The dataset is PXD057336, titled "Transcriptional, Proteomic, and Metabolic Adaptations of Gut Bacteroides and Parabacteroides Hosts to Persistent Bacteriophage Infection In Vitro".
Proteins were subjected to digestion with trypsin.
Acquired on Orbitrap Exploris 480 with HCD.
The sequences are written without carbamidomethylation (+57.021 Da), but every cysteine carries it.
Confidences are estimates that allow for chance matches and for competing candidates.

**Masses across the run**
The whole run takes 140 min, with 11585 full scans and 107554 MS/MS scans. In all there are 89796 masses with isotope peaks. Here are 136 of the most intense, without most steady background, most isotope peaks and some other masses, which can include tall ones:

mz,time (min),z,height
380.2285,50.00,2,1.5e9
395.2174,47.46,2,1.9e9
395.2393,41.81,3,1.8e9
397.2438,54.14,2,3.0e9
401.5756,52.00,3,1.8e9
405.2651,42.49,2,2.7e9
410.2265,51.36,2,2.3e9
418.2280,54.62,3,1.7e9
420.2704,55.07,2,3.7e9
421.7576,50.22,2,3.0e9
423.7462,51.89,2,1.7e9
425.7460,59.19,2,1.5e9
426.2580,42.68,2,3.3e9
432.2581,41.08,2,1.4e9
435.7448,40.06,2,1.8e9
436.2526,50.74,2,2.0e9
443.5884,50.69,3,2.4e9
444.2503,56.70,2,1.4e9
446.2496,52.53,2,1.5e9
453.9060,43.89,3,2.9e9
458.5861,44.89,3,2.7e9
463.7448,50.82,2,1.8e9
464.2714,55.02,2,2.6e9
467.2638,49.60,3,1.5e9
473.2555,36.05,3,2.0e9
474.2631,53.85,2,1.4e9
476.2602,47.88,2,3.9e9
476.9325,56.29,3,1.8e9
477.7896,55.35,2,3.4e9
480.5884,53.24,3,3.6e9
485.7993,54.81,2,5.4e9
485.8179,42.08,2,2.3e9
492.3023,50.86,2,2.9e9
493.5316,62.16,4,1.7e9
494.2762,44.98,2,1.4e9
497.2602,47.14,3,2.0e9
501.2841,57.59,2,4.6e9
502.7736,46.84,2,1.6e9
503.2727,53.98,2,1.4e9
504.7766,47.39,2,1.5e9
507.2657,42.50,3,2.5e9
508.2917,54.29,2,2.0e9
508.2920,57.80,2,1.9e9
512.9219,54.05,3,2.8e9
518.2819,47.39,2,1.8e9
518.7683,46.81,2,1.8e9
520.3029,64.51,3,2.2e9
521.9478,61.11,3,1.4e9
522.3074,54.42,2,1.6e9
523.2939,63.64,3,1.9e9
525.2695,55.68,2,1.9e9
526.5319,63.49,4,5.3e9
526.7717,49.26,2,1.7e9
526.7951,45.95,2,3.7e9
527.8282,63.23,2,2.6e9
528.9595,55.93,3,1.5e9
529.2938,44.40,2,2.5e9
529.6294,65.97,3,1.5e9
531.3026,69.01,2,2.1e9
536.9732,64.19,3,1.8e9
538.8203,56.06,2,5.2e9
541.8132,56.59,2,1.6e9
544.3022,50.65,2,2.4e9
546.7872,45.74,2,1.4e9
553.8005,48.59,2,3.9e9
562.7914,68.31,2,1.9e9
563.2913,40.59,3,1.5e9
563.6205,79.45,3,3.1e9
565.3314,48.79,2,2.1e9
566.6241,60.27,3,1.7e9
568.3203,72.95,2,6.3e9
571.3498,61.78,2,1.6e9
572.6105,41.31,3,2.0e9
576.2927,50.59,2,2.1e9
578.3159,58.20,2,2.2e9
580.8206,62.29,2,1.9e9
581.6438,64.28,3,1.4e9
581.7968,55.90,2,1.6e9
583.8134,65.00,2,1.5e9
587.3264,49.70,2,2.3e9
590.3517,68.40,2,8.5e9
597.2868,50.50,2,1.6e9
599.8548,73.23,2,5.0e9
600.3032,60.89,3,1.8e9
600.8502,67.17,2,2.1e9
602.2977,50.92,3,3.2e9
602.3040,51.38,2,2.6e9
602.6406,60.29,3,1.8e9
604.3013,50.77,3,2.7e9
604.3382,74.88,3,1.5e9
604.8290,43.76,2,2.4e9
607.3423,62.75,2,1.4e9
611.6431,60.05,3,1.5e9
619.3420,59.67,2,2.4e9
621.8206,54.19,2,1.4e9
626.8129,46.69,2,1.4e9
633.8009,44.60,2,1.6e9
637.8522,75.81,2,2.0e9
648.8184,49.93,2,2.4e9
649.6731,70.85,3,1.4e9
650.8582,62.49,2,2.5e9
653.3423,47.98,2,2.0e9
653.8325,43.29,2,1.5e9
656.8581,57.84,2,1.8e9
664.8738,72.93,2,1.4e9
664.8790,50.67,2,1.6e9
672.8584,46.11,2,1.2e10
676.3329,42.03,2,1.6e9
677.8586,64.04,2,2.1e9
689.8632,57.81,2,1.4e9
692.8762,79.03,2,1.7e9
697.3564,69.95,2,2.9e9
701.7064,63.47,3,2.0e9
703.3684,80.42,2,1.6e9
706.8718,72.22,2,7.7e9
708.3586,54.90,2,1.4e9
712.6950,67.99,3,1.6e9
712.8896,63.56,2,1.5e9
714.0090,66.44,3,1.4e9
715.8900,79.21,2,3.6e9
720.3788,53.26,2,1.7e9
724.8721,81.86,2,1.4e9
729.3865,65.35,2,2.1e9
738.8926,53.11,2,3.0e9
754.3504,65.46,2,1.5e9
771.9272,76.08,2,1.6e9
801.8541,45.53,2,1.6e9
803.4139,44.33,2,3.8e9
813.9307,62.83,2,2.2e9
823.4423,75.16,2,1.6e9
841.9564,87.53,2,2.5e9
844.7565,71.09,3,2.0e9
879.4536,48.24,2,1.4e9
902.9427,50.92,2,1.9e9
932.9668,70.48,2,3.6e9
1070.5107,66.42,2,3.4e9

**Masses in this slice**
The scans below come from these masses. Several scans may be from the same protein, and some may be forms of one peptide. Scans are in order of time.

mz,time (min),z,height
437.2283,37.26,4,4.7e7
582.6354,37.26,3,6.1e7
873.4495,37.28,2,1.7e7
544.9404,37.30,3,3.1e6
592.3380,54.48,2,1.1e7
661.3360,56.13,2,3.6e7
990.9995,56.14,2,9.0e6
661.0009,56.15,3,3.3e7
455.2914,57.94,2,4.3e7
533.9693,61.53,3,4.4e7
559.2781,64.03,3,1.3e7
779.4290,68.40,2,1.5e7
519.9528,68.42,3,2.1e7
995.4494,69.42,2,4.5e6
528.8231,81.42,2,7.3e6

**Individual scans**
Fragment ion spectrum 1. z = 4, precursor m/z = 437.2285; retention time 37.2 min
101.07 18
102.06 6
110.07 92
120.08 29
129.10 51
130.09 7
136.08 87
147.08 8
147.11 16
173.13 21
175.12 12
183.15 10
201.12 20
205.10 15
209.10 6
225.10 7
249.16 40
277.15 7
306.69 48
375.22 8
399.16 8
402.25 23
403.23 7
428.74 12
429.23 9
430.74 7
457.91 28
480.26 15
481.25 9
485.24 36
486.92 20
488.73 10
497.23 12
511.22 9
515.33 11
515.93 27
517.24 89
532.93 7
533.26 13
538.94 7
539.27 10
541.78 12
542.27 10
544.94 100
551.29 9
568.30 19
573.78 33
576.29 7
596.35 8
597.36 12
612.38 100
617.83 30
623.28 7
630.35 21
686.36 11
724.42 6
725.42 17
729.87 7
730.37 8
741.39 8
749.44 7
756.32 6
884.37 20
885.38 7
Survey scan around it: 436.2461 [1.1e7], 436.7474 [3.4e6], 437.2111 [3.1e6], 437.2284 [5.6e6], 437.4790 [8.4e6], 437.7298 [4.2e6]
Shortlist:
  LSSSHVEEQHPIVQR (99%)
Protein: M20/M25/M40 family metallo-hydrolase (DWX27_02430, A0AAQ0LQW9, Bacteroides intestinalis)
Annotated peaks:
y(5)	612.38
y(14)+++	544.94
Imm-H	110.07
y(5)++	306.69
y(10)++	617.83
y(11)+++	457.91
y(13)+++	515.93
y(3)	402.25
a(2)	173.13
y(12)+++	486.92
b(2)	201.12
y(9)++	568.30
Imm-Q	101.07
y(1)	175.12
y(11)++	686.36
y(4)	515.33
internal SSSH	399.16
y(12)++ isotope	730.37
y(6)++	375.22
internal SH	225.10
y(7)-NH3++	430.74
y(12)++	729.87
y(6)	749.44
Imm-E	102.06
Probable co-eluting peptide: AHSIAAQGGINAAK, charge 3, m/z 436.91; its peaks: y(1) 147.11, b(2) 209.10, y(4) 403.23, b(5) 480.26, b(6) 551.29, y(7) 630.35

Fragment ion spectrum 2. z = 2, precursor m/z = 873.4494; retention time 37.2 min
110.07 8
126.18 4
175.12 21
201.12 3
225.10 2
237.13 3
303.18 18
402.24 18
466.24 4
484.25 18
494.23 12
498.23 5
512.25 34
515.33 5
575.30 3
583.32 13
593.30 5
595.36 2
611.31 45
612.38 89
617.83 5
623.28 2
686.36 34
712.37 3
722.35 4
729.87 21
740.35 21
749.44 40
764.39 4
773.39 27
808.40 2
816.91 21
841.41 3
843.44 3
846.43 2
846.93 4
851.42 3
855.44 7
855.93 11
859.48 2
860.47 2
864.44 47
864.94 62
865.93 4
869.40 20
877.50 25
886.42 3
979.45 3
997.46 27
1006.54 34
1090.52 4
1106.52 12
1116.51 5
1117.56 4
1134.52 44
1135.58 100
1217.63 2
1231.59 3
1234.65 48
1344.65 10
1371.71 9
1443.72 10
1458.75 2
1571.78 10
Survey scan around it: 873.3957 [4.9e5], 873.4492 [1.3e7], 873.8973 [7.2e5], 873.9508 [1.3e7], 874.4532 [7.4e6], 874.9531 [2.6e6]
The same neutral mass as scan 1, in a different charge state and at about the same time. Recurring here: scan 1's y(1), y(3), y(4), y(5), y(6), y(10)++, y(11)++ and y(12)++.
Shortlist:
  LSSSHVEEQHPIVQR (99%)
Protein: M20/M25/M40 family metallo-hydrolase (DWX27_02430, A0AAQ0LQW9, Bacteroides intestinalis)
Annotated peaks:
y(9)	1135.58
y(5)	612.38
precursor-NH3++	864.94
y(10)	1234.65
precursor-H2O++	864.44
b(6)	611.31
b(10)	1134.52
y(6)	749.44
y(11)++	686.36
b(5)	512.25
y(8)	1006.54
b(9)	997.46
y(13)++	773.39
y(7)	877.50
b(7)	740.35
y(1)	175.12
y(12)++	729.87
y(14)++	816.91
b(8)	869.40
y(2)	303.18
y(3)	402.24
a(5)	484.25
a(6)	583.32
b(5)-H2O	494.23
a(10)	1106.52
b(14)	1571.78
b(12)	1344.65
b(13)	1443.72
y(11)	1371.71
Imm-H	110.07
b(6)-H2O	593.30
b(10)-H2O	1116.51
y(4)	515.33
y(10)++	617.83
y(13)-H2O++	764.39
internal HV	237.13
b(9)-H2O	979.45
b(2)	201.12
a(8)	841.41
internal SH	225.10
y(7)-NH3	860.47
y(10)-NH3	1217.63
y(5)-NH3	595.36
y(12)	1458.75

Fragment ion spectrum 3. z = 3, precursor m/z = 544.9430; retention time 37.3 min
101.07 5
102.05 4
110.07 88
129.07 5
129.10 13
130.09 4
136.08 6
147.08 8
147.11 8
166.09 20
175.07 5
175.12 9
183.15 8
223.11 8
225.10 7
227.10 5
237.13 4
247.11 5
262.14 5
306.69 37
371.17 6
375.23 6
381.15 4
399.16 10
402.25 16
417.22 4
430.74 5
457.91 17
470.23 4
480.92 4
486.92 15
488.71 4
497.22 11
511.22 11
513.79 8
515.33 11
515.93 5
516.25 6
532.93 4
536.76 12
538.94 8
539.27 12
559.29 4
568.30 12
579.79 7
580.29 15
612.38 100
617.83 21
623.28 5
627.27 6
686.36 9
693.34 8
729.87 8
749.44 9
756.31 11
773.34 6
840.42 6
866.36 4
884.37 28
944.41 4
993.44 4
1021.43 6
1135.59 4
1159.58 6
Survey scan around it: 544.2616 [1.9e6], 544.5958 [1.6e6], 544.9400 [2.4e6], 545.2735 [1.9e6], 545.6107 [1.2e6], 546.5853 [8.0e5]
Compared with scan 2, this peptide measures about 113.08 Da lighter. The two peak together, so the shorter may have broken off the longer in the ion source. The peaks in common include that scan's y(3), y(4), y(5), y(6), y(9), y(10)++, y(11)++ and y(12)++. Moved by the same mass: that scan's b(5) to 399.16 (b(4) here), b(7) to 627.27 (b(6) here), b(8) to 756.31 (b(7) here), b(9) to 884.37 (b(8) here), b(10) to 1021.43 (b(9) here).
Shortlist:
  SSSHVEEQHPIVQR (99%)
Protein: M20/M25/M40 family metallo-hydrolase (DWX27_02430, A0AAQ0LQW9, Bacteroides intestinalis)
Annotated peaks:
y(5)	612.38
Imm-H	110.07
y(5)++	306.69
b(8)	884.37
y(10)++	617.83
y(11)+++	457.91
y(3)	402.25
y(12)+++	486.92
y(9)++	568.30
precursor-NH3+++	539.27
y(4)	515.33
b(7)	756.31
b(9)++	511.22
b(4)	399.16
y(1)	175.12
y(6)	749.44
y(11)++	686.36
precursor-H2O+++	538.94
y(12)++	729.87
a(2)	147.08
internal SH	225.10
b(9)	1021.43
a(4)	371.17
y(6)++	375.23
b(6)	627.27
y(13)+++	515.93
y(7)-NH3++	430.74
b(2)	175.07
Imm-Q	101.07
Imm-E	102.05
b(8)-H2O	866.36
b(4)-H2O	381.15
y(9)-H2O++	559.29
a(9)	993.44
y(9)	1135.59

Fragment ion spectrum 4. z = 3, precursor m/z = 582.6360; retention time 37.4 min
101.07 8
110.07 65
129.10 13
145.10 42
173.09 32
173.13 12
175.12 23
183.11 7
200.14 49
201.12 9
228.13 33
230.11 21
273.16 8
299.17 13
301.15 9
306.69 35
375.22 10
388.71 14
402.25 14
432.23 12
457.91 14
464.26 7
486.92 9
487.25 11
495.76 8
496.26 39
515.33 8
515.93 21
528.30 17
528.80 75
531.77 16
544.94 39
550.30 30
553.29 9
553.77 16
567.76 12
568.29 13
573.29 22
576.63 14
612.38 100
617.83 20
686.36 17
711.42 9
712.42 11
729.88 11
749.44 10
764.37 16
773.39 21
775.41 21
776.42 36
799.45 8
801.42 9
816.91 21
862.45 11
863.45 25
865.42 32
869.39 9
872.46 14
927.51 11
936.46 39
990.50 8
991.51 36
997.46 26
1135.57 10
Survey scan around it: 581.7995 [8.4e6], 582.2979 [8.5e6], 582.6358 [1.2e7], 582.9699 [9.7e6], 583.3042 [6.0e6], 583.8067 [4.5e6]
The same neutral mass as scan 1, in a different charge state and at about the same time. Shared peaks include that scan's y(6), y(6)++, y(10)++, y(11)++, y(12)++, y(12)+++, y(13)+++ and y(14)+++.
Shortlist:
  LSSSHVEEQHPIVQR (99%)
Protein: M20/M25/M40 family metallo-hydrolase (DWX27_02430, A0AAQ0LQW9, Bacteroides intestinalis)
Annotated peaks:
y(5)	612.38
Imm-H	110.07
y(14)+++	544.94
y(5)++	306.69
b(9)	997.46
y(1)	175.12
y(13)+++	515.93
y(13)++	773.39
y(14)++	816.91
y(10)++	617.83
y(11)++	686.36
y(3)	402.25
precursor-H2O+++	576.63
b(10)++	567.76
a(2)	173.13
y(12)++	729.88
y(6)	749.44
y(6)++	375.22
y(12)+++	486.92
b(8)	869.39
b(2)	201.12
Imm-Q	101.07
y(4)	515.33
b(2)-H2O	183.11
Probable co-eluting peptide: NLATSQM[+15.9949]VQR, charge 2, m/z 582.30; its peaks: b(2) 228.13, b(3) 299.17, b(5) 487.25, y(6) 764.37, y(7) 865.42, y(8) 936.46

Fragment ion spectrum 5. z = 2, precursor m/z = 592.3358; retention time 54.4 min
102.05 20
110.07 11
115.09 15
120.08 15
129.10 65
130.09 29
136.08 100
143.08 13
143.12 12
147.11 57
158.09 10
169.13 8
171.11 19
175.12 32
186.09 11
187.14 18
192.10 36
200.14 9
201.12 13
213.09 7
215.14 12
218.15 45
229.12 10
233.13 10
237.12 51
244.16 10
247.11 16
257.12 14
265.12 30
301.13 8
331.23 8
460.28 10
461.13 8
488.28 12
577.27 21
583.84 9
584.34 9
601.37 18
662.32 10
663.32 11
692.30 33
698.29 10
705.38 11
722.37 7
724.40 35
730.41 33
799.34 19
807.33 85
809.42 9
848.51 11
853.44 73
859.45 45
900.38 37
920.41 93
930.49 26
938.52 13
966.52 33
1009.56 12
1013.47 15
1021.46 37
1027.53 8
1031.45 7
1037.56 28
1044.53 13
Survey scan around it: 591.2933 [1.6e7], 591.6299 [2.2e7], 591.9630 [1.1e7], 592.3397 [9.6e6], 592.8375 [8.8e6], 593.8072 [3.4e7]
Shortlist:
  RPELIDEIAK (90%)
Protein: Imidazole glycerol phosphate synthase subunit HisF (hisF, A0AB37MBK7, Bacteroides intestinalis)
Annotated peaks:
b(7)	853.44
y(1)-H2O	129.10
y(1)	147.11
y(2)	218.15
b(6)	724.40
b(8)	966.52
y(1)-NH3	130.09
b(9)	1037.56
Imm-E	102.05
y(2)-NH3	201.12
y(9)-H2O	1009.56
y(4)	460.28
y(2)-H2O	200.14
y(3)	331.23
Probable co-eluting peptide: YTIDDCIER, charge 2, m/z 592.77; its peaks: y(1) 175.12, b(2) 265.12, y(4) 577.27, y(5) 692.30, y(6) 807.33, y(7) 920.41, y(8) 1021.46

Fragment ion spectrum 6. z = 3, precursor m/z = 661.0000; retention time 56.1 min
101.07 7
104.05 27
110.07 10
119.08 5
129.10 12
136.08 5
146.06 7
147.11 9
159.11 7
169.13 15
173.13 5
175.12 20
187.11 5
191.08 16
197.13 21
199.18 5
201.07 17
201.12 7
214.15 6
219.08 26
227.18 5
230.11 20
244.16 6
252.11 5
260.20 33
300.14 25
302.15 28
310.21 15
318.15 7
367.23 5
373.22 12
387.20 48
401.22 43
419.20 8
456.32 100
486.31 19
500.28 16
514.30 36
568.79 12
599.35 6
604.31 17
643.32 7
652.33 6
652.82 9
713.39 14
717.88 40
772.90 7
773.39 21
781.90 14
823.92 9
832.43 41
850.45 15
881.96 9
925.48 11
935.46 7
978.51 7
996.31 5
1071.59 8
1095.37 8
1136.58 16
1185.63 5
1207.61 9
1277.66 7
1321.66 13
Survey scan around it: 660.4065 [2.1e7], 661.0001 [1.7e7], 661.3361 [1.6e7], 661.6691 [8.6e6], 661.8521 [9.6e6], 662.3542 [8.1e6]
Shortlist:
  MSVTQINAGTQHNVIPDR (99%)
Protein: M20/M25/M40 family metallo-hydrolase (DWX27_02430, A0AAQ0LQW9, Bacteroides intestinalis)
Annotated peaks:
y(3)	387.20
y(15)++	832.43
y(13)++	717.88
Imm-M	104.05
b(2)	219.08
b(3)-H2O	300.14
y(14)-NH3++	773.39
internal TQ	230.11
y(1)	175.12
b(2)-H2O	201.07
y(11)++	604.31
a(2)	191.08
y(10)	1136.58
y(4)	500.28
internal VIP	310.21
y(7)	850.45
y(14)++	781.90
y(6)	713.39
y(12)	1321.66
y(10)++	568.79
y(17)++	925.48
Imm-H	110.07
y(12)-NH3++	652.82
y(15)-NH3++	823.92
y(11)	1207.61
y(16)++	881.96
b(4)	419.20
b(6)-NH3	643.32
internal SV-CO	159.11
Imm-Q	101.07
internal VT	201.12
y(14)-H2O++	772.90
y(8)	978.51
b(3)	318.15
y(12)-H2O++	652.33
y(5)	599.35
internal HN	252.11
internal SV	187.11
internal VT-CO	173.13

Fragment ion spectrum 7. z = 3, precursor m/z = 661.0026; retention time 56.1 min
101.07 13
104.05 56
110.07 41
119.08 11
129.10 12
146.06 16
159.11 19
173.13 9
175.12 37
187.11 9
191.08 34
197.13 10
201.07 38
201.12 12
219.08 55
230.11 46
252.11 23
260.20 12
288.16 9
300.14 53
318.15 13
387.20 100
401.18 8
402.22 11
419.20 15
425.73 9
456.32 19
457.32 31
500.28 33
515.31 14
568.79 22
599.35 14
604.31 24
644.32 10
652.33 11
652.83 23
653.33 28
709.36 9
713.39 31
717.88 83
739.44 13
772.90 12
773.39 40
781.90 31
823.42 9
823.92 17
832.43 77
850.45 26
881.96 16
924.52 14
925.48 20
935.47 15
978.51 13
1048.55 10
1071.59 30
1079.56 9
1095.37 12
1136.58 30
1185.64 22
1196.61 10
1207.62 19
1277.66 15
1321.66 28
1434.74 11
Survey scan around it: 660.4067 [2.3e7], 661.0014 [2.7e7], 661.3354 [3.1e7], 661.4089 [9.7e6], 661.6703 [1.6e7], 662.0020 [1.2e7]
The same precursor as scan 6 and at about the same time. The peaks in common include scan 6's y(11), y(11)++, y(12), y(13)++, y(14)++, y(15)++, y(16)++ and y(17)++.
Shortlist:
  MSVTQINAGTQHNVIPDR (99%)
Protein: M20/M25/M40 family metallo-hydrolase (DWX27_02430, A0AAQ0LQW9, Bacteroides intestinalis)
Annotated peaks:
y(3)	387.20
y(13)++	717.88
y(15)++	832.43
Imm-M	104.05
b(2)	219.08
b(3)-H2O	300.14
internal TQ	230.11
Imm-H	110.07
y(14)-NH3++	773.39
b(2)-H2O	201.07
y(1)	175.12
a(2)	191.08
y(4)	500.28
y(6)	713.39
y(14)++	781.90
y(10)	1136.58
y(12)	1321.66
y(7)	850.45
y(11)++	604.31
y(10)++	568.79
y(17)++	925.48
y(11)	1207.62
internal SV-CO	159.11
y(15)-NH3++	823.92
y(16)++	881.96
b(4)	419.20
y(5)	599.35
b(3)	318.15
Imm-Q	101.07
y(8)	978.51
internal VT	201.12
y(14)-H2O++	772.90
y(13)	1434.74
y(12)-H2O++	652.33
internal SV	187.11
y(9)	1079.56
internal VT-CO	173.13
y(13)-NH3++	709.36
internal SVT	288.16
y(15)-H2O++	823.42
y(7)++	425.73
b(4)-H2O	401.18
Probable co-eluting peptide: HNFNAGPSILPR, charge 2, m/z 661.85; its peaks: b(2) 252.11, y(7) 739.44, y(9) 924.52, y(10) 1071.59, y(11) 1185.64

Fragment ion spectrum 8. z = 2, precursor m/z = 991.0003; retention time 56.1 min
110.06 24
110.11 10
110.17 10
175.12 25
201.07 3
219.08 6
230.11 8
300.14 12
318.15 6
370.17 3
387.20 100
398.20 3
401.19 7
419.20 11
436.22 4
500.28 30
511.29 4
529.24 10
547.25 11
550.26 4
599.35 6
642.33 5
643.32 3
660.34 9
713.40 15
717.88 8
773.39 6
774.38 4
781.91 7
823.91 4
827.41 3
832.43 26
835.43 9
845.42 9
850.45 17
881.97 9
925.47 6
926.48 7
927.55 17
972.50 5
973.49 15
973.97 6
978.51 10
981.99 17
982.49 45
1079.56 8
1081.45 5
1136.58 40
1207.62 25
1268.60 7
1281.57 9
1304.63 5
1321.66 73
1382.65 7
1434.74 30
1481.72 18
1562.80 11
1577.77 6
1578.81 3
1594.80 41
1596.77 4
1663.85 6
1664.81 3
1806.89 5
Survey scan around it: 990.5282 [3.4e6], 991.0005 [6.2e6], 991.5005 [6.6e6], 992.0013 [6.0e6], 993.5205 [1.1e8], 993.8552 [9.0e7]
The same neutral mass as scan 7, at another charge and at about the same time. The peaks in common include scan 7's y(11), y(12), y(13), y(13)++, y(14)++, y(15)++, y(16)++ and y(17)++.
Shortlist:
  MSVTQINAGTQHNVIPDR (99%)
Protein: M20/M25/M40 family metallo-hydrolase (DWX27_02430, A0AAQ0LQW9, Bacteroides intestinalis)
Annotated peaks:
y(3)	387.20
y(12)	1321.66
precursor-NH3++	982.49
b(15)	1594.80
y(10)	1136.58
y(13)	1434.74
y(4)	500.28
y(15)++	832.43
y(11)	1207.62
y(1)	175.12
b(14)	1481.72
precursor-H2O++	981.99
y(7)	850.45
y(6)	713.40
b(3)-H2O	300.14
b(5)	547.25
y(14)	1562.80
b(4)	419.20
y(8)	978.51
y(16)++	881.97
b(6)	660.34
b(8)	845.42
y(9)	1079.56
internal TQ	230.11
y(13)++	717.88
b(4)-H2O	401.19
b(12)	1268.60
y(14)++	781.91
b(13)	1382.65
b(2)	219.08
y(15)	1663.85
y(5)	599.35
y(14)-NH3++	773.39
b(3)	318.15
b(15)-NH3	1577.77
y(17)++	925.47
b(6)-H2O	642.33
y(12)-NH3	1304.63
y(15)-NH3++	823.91
b(7)	774.38
y(3)-NH3	370.17
b(6)-NH3	643.32
b(2)-H2O	201.07
b(8)-H2O	827.41

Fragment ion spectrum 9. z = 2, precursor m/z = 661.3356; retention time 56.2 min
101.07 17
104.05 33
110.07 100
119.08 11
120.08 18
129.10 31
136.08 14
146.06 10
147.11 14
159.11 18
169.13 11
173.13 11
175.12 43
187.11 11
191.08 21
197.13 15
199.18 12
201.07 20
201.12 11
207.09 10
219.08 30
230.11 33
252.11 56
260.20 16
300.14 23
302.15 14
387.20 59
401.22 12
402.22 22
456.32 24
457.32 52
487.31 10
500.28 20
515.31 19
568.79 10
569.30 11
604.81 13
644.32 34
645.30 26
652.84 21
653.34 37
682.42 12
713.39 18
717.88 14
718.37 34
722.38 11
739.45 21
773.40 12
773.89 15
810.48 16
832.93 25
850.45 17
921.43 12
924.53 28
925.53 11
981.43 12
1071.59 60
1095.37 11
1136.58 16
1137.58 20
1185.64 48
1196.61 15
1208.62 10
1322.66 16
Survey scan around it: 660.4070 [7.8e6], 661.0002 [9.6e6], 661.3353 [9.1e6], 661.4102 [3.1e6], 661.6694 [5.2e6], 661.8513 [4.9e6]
Compared with scan 6, this peptide measures about 659.32 Da lighter. Recurring here: scan 6's y(1), y(3), y(4), y(6), y(7), y(10) and y(10)++.
Shortlist:
  NAGTQHNVIPDR (99%)
Protein: M20/M25/M40 family metallo-hydrolase (DWX27_02430, A0AAQ0LQW9, Bacteroides intestinalis)
Annotated peaks:
Imm-H	110.07
y(3)	387.20
y(1)	175.12
y(4)	500.28
y(10) isotope	1137.58
y(6)	713.39
Imm-Q	101.07
y(7)	850.45
y(10)	1136.58
y(10)++ isotope	569.30
y(10)++	568.79

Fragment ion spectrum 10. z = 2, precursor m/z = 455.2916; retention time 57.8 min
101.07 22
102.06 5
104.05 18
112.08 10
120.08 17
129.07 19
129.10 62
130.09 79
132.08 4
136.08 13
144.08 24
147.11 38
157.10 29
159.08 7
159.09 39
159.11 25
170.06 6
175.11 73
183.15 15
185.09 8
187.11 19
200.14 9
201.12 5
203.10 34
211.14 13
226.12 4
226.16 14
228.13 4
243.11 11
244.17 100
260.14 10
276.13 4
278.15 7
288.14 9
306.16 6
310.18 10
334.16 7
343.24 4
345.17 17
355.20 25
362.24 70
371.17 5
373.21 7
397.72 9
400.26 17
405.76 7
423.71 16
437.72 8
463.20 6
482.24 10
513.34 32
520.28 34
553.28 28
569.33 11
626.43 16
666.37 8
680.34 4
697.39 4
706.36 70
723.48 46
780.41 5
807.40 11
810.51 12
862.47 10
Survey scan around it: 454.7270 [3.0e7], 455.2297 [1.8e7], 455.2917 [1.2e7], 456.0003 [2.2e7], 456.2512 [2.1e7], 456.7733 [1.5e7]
Shortlist:
  VSPLLGPVK (98%)
Protein: M20/M25/M40 family metallo-hydrolase (DWX27_02430, A0AAQ0LQW9, Bacteroides intestinalis)
Annotated peaks:
y(1)-NH3	130.09
y(7)++	362.24
y(1)-H2O	129.10
y(7)	723.48
y(1)	147.11
y(5)	513.34
a(2)	159.11
b(2)	187.11
y(4)	400.26
y(6)	626.43
y(8)	810.51
y(8)++	405.76
y(3)	343.24
Probable co-eluting peptide: TTWFEPK, charge 2, m/z 454.73; its peaks: b(2) 203.10, y(2) 244.17, y(3) 373.21, y(4) 520.28, y(5) 706.36, y(6) 807.40

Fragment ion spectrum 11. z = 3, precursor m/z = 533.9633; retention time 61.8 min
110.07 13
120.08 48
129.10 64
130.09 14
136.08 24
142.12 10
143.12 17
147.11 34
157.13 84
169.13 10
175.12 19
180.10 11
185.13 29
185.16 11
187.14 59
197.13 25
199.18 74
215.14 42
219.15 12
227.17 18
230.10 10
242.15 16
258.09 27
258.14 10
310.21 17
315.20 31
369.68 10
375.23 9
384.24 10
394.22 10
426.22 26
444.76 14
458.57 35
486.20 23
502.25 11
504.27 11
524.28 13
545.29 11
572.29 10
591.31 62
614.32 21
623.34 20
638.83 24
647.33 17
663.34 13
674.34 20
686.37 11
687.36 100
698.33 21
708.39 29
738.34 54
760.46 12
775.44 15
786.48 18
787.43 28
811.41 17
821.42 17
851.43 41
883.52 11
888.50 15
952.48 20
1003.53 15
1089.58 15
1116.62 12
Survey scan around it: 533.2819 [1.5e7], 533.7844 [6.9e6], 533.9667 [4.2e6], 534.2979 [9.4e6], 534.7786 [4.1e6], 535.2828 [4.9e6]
Shortlist:
  IIPCLDIKDGQTVK (99%)
Protein: Imidazole glycerol phosphate synthase subunit HisF (hisF, A0AB37MBK7, Bacteroides intestinalis)
Annotated peaks:
y(12)++	687.36
a(2)	199.18
y(1)-H2O	129.10
y(12)+++	458.57
y(1)	147.11
y(11)++	638.83
internal PCLD	486.20
b(2)	227.17
y(6)	647.33
y(9)	1003.53
y(7)	775.44
y(8)++	444.76
y(1)-NH3	130.09
y(10)	1116.62
y(5)-NH3++	258.14
Probable co-eluting peptide: LTLM[+15.9949]SESLR, charge 2, m/z 533.28; its peaks: y(1) 175.12, b(2) 215.14, y(3) 375.23, y(4) 504.27, y(5) 591.31, y(6) 738.34, y(7) 851.43

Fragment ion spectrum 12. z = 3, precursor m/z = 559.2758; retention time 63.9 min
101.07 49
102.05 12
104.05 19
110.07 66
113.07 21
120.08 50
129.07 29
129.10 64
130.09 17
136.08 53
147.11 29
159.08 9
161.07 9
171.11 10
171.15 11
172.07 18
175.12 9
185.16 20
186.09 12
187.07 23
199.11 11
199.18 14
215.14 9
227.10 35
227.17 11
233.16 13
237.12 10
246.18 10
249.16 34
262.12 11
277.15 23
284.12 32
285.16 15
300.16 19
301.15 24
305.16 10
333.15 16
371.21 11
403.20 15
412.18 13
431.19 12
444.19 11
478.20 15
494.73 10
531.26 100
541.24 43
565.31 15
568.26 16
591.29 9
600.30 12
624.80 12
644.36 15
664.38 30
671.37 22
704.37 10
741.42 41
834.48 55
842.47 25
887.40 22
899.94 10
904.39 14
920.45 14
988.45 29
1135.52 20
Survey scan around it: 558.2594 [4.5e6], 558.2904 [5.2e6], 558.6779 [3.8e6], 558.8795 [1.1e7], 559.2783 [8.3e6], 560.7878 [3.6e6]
Shortlist:
  GAGEILFTSMNHDGVK (99%)
Protein: Imidazole glycerol phosphate synthase subunit HisF (hisF, A0AB37MBK7, Bacteroides intestinalis)
Annotated peaks:
Imm-H	110.07
y(1)-H2O	129.10
Imm-F	120.08
a(2)	101.07
b(2)	129.07
y(9)	988.45
y(1)	147.11
y(8)	887.40
y(10)	1135.52
internal GEI	300.16
Imm-M	104.05
y(1)-NH3	130.09
y(10)++	568.26
Imm-E	102.05
b(3)	186.09
y(11)++	624.80
y(9)++	494.73
y(2)	246.18

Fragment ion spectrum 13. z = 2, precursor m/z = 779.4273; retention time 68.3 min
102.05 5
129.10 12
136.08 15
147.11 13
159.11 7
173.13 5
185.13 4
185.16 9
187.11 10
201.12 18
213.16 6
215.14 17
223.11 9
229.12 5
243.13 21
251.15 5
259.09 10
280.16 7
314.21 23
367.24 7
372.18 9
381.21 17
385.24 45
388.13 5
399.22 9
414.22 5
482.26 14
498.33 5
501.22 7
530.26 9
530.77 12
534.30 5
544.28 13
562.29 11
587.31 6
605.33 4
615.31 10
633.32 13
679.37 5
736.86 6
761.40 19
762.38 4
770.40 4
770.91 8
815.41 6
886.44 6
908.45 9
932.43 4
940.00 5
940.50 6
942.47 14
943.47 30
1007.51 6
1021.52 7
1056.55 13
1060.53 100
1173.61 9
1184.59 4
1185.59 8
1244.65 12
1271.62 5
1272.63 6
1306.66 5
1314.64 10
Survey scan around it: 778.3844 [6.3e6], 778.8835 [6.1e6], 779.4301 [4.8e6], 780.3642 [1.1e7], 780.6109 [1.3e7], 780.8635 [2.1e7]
Shortlist:
  SLIAIPSISRDEEK (45%)
  SLIAIPSLSRDEEK (45%)
Protein: M20/M25/M40 family metallo-hydrolase (DWX27_02430, A0AAQ0LQW9, Bacteroides intestinalis)
Annotated peaks for the first candidate:
y(9)	1060.53
b(4)	385.24
b(3)	314.21
b(2)	201.12
y(1)	147.11
y(1)-H2O	129.10
y(9)++	530.77
y(11)	1244.65
y(10)	1173.61
precursor-NH3++	770.91
y(10)++	587.31
y(12)++	679.37
Imm-E	102.05
b(5)	498.33
a(2)	173.13
Probable co-eluting peptide: IEEELGANAVYGYK, charge 2, m/z 778.38; its peaks: b(2) 243.13, b(3) 372.18, b(4) 501.22, y(4) 530.26, y(9) 942.47, y(11) 1184.59

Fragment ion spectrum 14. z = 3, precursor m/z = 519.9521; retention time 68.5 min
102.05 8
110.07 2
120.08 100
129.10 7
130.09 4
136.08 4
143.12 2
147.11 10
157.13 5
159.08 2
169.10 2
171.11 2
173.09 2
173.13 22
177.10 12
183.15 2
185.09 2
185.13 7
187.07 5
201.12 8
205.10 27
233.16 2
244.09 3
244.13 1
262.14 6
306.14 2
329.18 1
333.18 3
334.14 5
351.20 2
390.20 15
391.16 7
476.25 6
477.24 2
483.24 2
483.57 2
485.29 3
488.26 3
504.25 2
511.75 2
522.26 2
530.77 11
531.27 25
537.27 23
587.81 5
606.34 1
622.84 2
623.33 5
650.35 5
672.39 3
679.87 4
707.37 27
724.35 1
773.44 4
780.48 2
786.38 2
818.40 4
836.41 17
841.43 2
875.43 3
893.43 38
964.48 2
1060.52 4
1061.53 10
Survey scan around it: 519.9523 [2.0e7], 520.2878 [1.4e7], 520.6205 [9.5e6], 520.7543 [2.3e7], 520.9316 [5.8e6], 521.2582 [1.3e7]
Shortlist:
  SLIAIPSISRDEEK (30%)
  SLIAIPSLSRDEEK (30%)
  something unlisted (40%)
Protein: M20/M25/M40 family metallo-hydrolase (DWX27_02430, A0AAQ0LQW9, Bacteroides intestinalis), if the peptide is right
Annotated peaks for the first candidate:
a(2)	173.13
y(9)++	530.77
y(1)	147.11
b(2)	201.12
Imm-E	102.05
y(1)-H2O	129.10
y(1)-NH3	130.09
y(9)	1060.52
y(9)-NH3++	522.26
Probable co-eluting peptide: FGEGIFGADK, charge 2, m/z 520.76; its peaks: b(2) 205.10, y(2) 262.14, y(3) 333.18, b(3) 334.14, y(4) 390.20, b(5) 504.25, y(5) 537.27, y(6) 650.35, y(7) 707.37, y(8) 836.41, y(9) 893.43

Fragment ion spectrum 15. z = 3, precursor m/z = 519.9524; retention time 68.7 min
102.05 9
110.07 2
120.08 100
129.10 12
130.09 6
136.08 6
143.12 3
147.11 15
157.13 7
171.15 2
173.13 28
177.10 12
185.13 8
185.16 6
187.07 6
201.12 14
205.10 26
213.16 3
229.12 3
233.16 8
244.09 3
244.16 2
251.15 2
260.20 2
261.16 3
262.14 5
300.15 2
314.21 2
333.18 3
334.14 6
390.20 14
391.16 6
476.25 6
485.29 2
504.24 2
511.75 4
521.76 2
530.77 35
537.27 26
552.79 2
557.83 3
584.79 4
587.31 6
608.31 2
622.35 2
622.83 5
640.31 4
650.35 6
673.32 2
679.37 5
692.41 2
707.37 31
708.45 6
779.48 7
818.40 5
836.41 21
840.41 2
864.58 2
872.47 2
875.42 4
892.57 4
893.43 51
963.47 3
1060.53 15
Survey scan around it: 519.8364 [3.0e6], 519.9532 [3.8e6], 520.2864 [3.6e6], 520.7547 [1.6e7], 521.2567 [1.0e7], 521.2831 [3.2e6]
Shortlist:
  SLIAIPSISRDEEK (45%)
  SLIAIPSLSRDEEK (45%)
Protein: M20/M25/M40 family metallo-hydrolase (DWX27_02430, A0AAQ0LQW9, Bacteroides intestinalis)
Annotated peaks for the first candidate:
y(9)++	530.77
a(2)	173.13
y(9)	1060.53
y(1)	147.11
b(2)	201.12
y(1)-H2O	129.10
Imm-E	102.05
y(10)++	587.31
y(1)-NH3	130.09
y(11)++	622.83
y(12)++	679.37
y(8)	963.47
y(9)-H2O++	521.76
b(3)	314.21
Probable co-eluting peptide: FGEGIFGADK, charge 2, m/z 520.76; its peaks: b(2) 205.10, y(2) 262.14, y(3) 333.18, b(3) 334.14, y(4) 390.20, b(4) 391.16, b(5) 504.24, y(5) 537.27, y(6) 650.35, y(7) 707.37, y(8) 836.41, y(9) 893.43

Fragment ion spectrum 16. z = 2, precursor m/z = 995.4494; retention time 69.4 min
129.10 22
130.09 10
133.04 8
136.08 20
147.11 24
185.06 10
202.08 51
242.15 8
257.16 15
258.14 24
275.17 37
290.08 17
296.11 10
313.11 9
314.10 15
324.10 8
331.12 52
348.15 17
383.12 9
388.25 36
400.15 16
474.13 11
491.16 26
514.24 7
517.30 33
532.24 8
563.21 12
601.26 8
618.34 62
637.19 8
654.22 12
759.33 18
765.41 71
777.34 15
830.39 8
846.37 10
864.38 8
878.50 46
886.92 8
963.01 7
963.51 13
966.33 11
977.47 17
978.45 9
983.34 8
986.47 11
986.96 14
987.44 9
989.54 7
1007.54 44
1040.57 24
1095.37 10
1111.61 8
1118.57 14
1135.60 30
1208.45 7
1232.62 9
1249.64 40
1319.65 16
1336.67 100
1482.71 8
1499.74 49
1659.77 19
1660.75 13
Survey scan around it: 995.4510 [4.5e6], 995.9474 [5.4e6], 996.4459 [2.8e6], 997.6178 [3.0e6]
Shortlist:
  SNECYSNQELFTEIQK (99%)
Protein: M20/M25/M40 family metallo-hydrolase (DWX27_02430, A0AAQ0LQW9, Bacteroides intestinalis)
Annotated peaks:
y(11)	1336.67
y(6)	765.41
y(5)	618.34
b(3)	331.12
b(2)	202.08
y(12)	1499.74
y(7)	878.50
y(8)	1007.54
y(10)	1249.64
y(2)	275.17
y(3)	388.25
y(4)	517.30
y(9)	1135.60
b(4)	491.16
y(2)-NH3	258.14
y(1)	147.11
y(1)-H2O	129.10
Imm-Y	136.08
y(13)	1659.77
internal EC	290.08
y(11)-NH3	1319.65
y(2)-H2O	257.16
b(3)-NH3	314.10
y(9)-NH3	1118.57
b(5)	654.22
b(8)-NH3	966.33
b(4)-NH3	474.13
b(9)-NH3	1095.37
internal CY-CO	296.11
y(1)-NH3	130.09
b(2)-NH3	185.06
b(3)-H2O	313.11
y(10)-NH3	1232.62
Imm-C(cam)	133.04
b(5)-NH3	637.19
internal IQ	242.15
y(12)-NH3	1482.71
internal CY	324.10
y(13)++	830.39
b(10)-NH3	1208.45
y(8)-H2O	989.54

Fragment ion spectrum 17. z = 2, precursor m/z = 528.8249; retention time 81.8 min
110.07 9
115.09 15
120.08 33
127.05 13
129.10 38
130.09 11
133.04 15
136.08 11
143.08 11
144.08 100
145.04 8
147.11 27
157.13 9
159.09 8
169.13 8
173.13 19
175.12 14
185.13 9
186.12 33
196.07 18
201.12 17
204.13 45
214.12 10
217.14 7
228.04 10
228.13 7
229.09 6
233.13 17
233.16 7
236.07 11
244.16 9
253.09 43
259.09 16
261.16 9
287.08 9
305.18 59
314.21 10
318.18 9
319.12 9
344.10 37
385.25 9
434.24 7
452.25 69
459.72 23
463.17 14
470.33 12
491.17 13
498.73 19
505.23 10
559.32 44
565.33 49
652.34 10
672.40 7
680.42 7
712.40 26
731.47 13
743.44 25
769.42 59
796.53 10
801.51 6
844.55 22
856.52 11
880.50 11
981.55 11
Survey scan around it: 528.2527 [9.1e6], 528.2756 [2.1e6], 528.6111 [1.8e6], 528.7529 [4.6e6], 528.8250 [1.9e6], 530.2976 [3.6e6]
Shortlist:
  SLIAIPSISR (40%)
  SLIAIPSLSR (40%)
  something unlisted (20%)
Protein: M20/M25/M40 family metallo-hydrolase (DWX27_02430, A0AAQ0LQW9, Bacteroides intestinalis), if the peptide is right
Annotated peaks for the first candidate:
y(5)	559.32
y(7)	743.44
a(2)	173.13
b(2)	201.12
y(1)	175.12
y(8)	856.52
b(3)	314.21
b(4)	385.25
y(6)	672.40

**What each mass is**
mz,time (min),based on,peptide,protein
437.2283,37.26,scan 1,LSSSHVEEQHPIVQR,M20/M25/M40 family metallo-hydrolase (A0AAQ0LQW9)
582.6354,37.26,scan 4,LSSSHVEEQHPIVQR,M20/M25/M40 family metallo-hydrolase (A0AAQ0LQW9)
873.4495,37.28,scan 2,LSSSHVEEQHPIVQR,M20/M25/M40 family metallo-hydrolase (A0AAQ0LQW9)
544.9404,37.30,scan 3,SSSHVEEQHPIVQR,M20/M25/M40 family metallo-hydrolase (A0AAQ0LQW9)
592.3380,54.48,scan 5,RPELIDEIAK,hisF
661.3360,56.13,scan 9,NAGTQHNVIPDR,M20/M25/M40 family metallo-hydrolase (A0AAQ0LQW9)
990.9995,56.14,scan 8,MSVTQINAGTQHNVIPDR,M20/M25/M40 family metallo-hydrolase (A0AAQ0LQW9)
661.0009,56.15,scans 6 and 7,MSVTQINAGTQHNVIPDR,M20/M25/M40 family metallo-hydrolase (A0AAQ0LQW9)
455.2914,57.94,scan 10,VSPLLGPVK,M20/M25/M40 family metallo-hydrolase (A0AAQ0LQW9)
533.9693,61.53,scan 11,IIPCLDIKDGQTVK,hisF
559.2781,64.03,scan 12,GAGEILFTSMNHDGVK,hisF
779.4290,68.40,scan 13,SLIAIPSISRDEEK (I or L uncertain),M20/M25/M40 family metallo-hydrolase (A0AAQ0LQW9)
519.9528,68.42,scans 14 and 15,SLIAIPSISRDEEK (I or L uncertain),M20/M25/M40 family metallo-hydrolase (A0AAQ0LQW9)
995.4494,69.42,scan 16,SNECYSNQELFTEIQK,M20/M25/M40 family metallo-hydrolase (A0AAQ0LQW9)
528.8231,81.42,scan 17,SLIAIPSISR (only a guess),"M20/M25/M40 family metallo-hydrolase (A0AAQ0LQW9), if the peptide is right"

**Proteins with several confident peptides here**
- Scans 1, 2, 3, 4, 6, 7, 8, 9, 10, 13, 15 and 16: 7 peptides of M20/M25/M40 family metallo-hydrolase (DWX27_02430, A0AAQ0LQW9, Bacteroides intestinalis). These scans cover residues 18-31, 216-242, 251-266 and 279-293 of its 358 residues. Scans 14 and 17 may belong here too.
- Scans 5, 11 and 12: 3 peptides of Imidazole glycerol phosphate synthase subunit HisF (hisF, A0AB37MBK7, Bacteroides intestinalis). These scans cover residues 6-19, 109-118 and 164-179 of its 252 residues.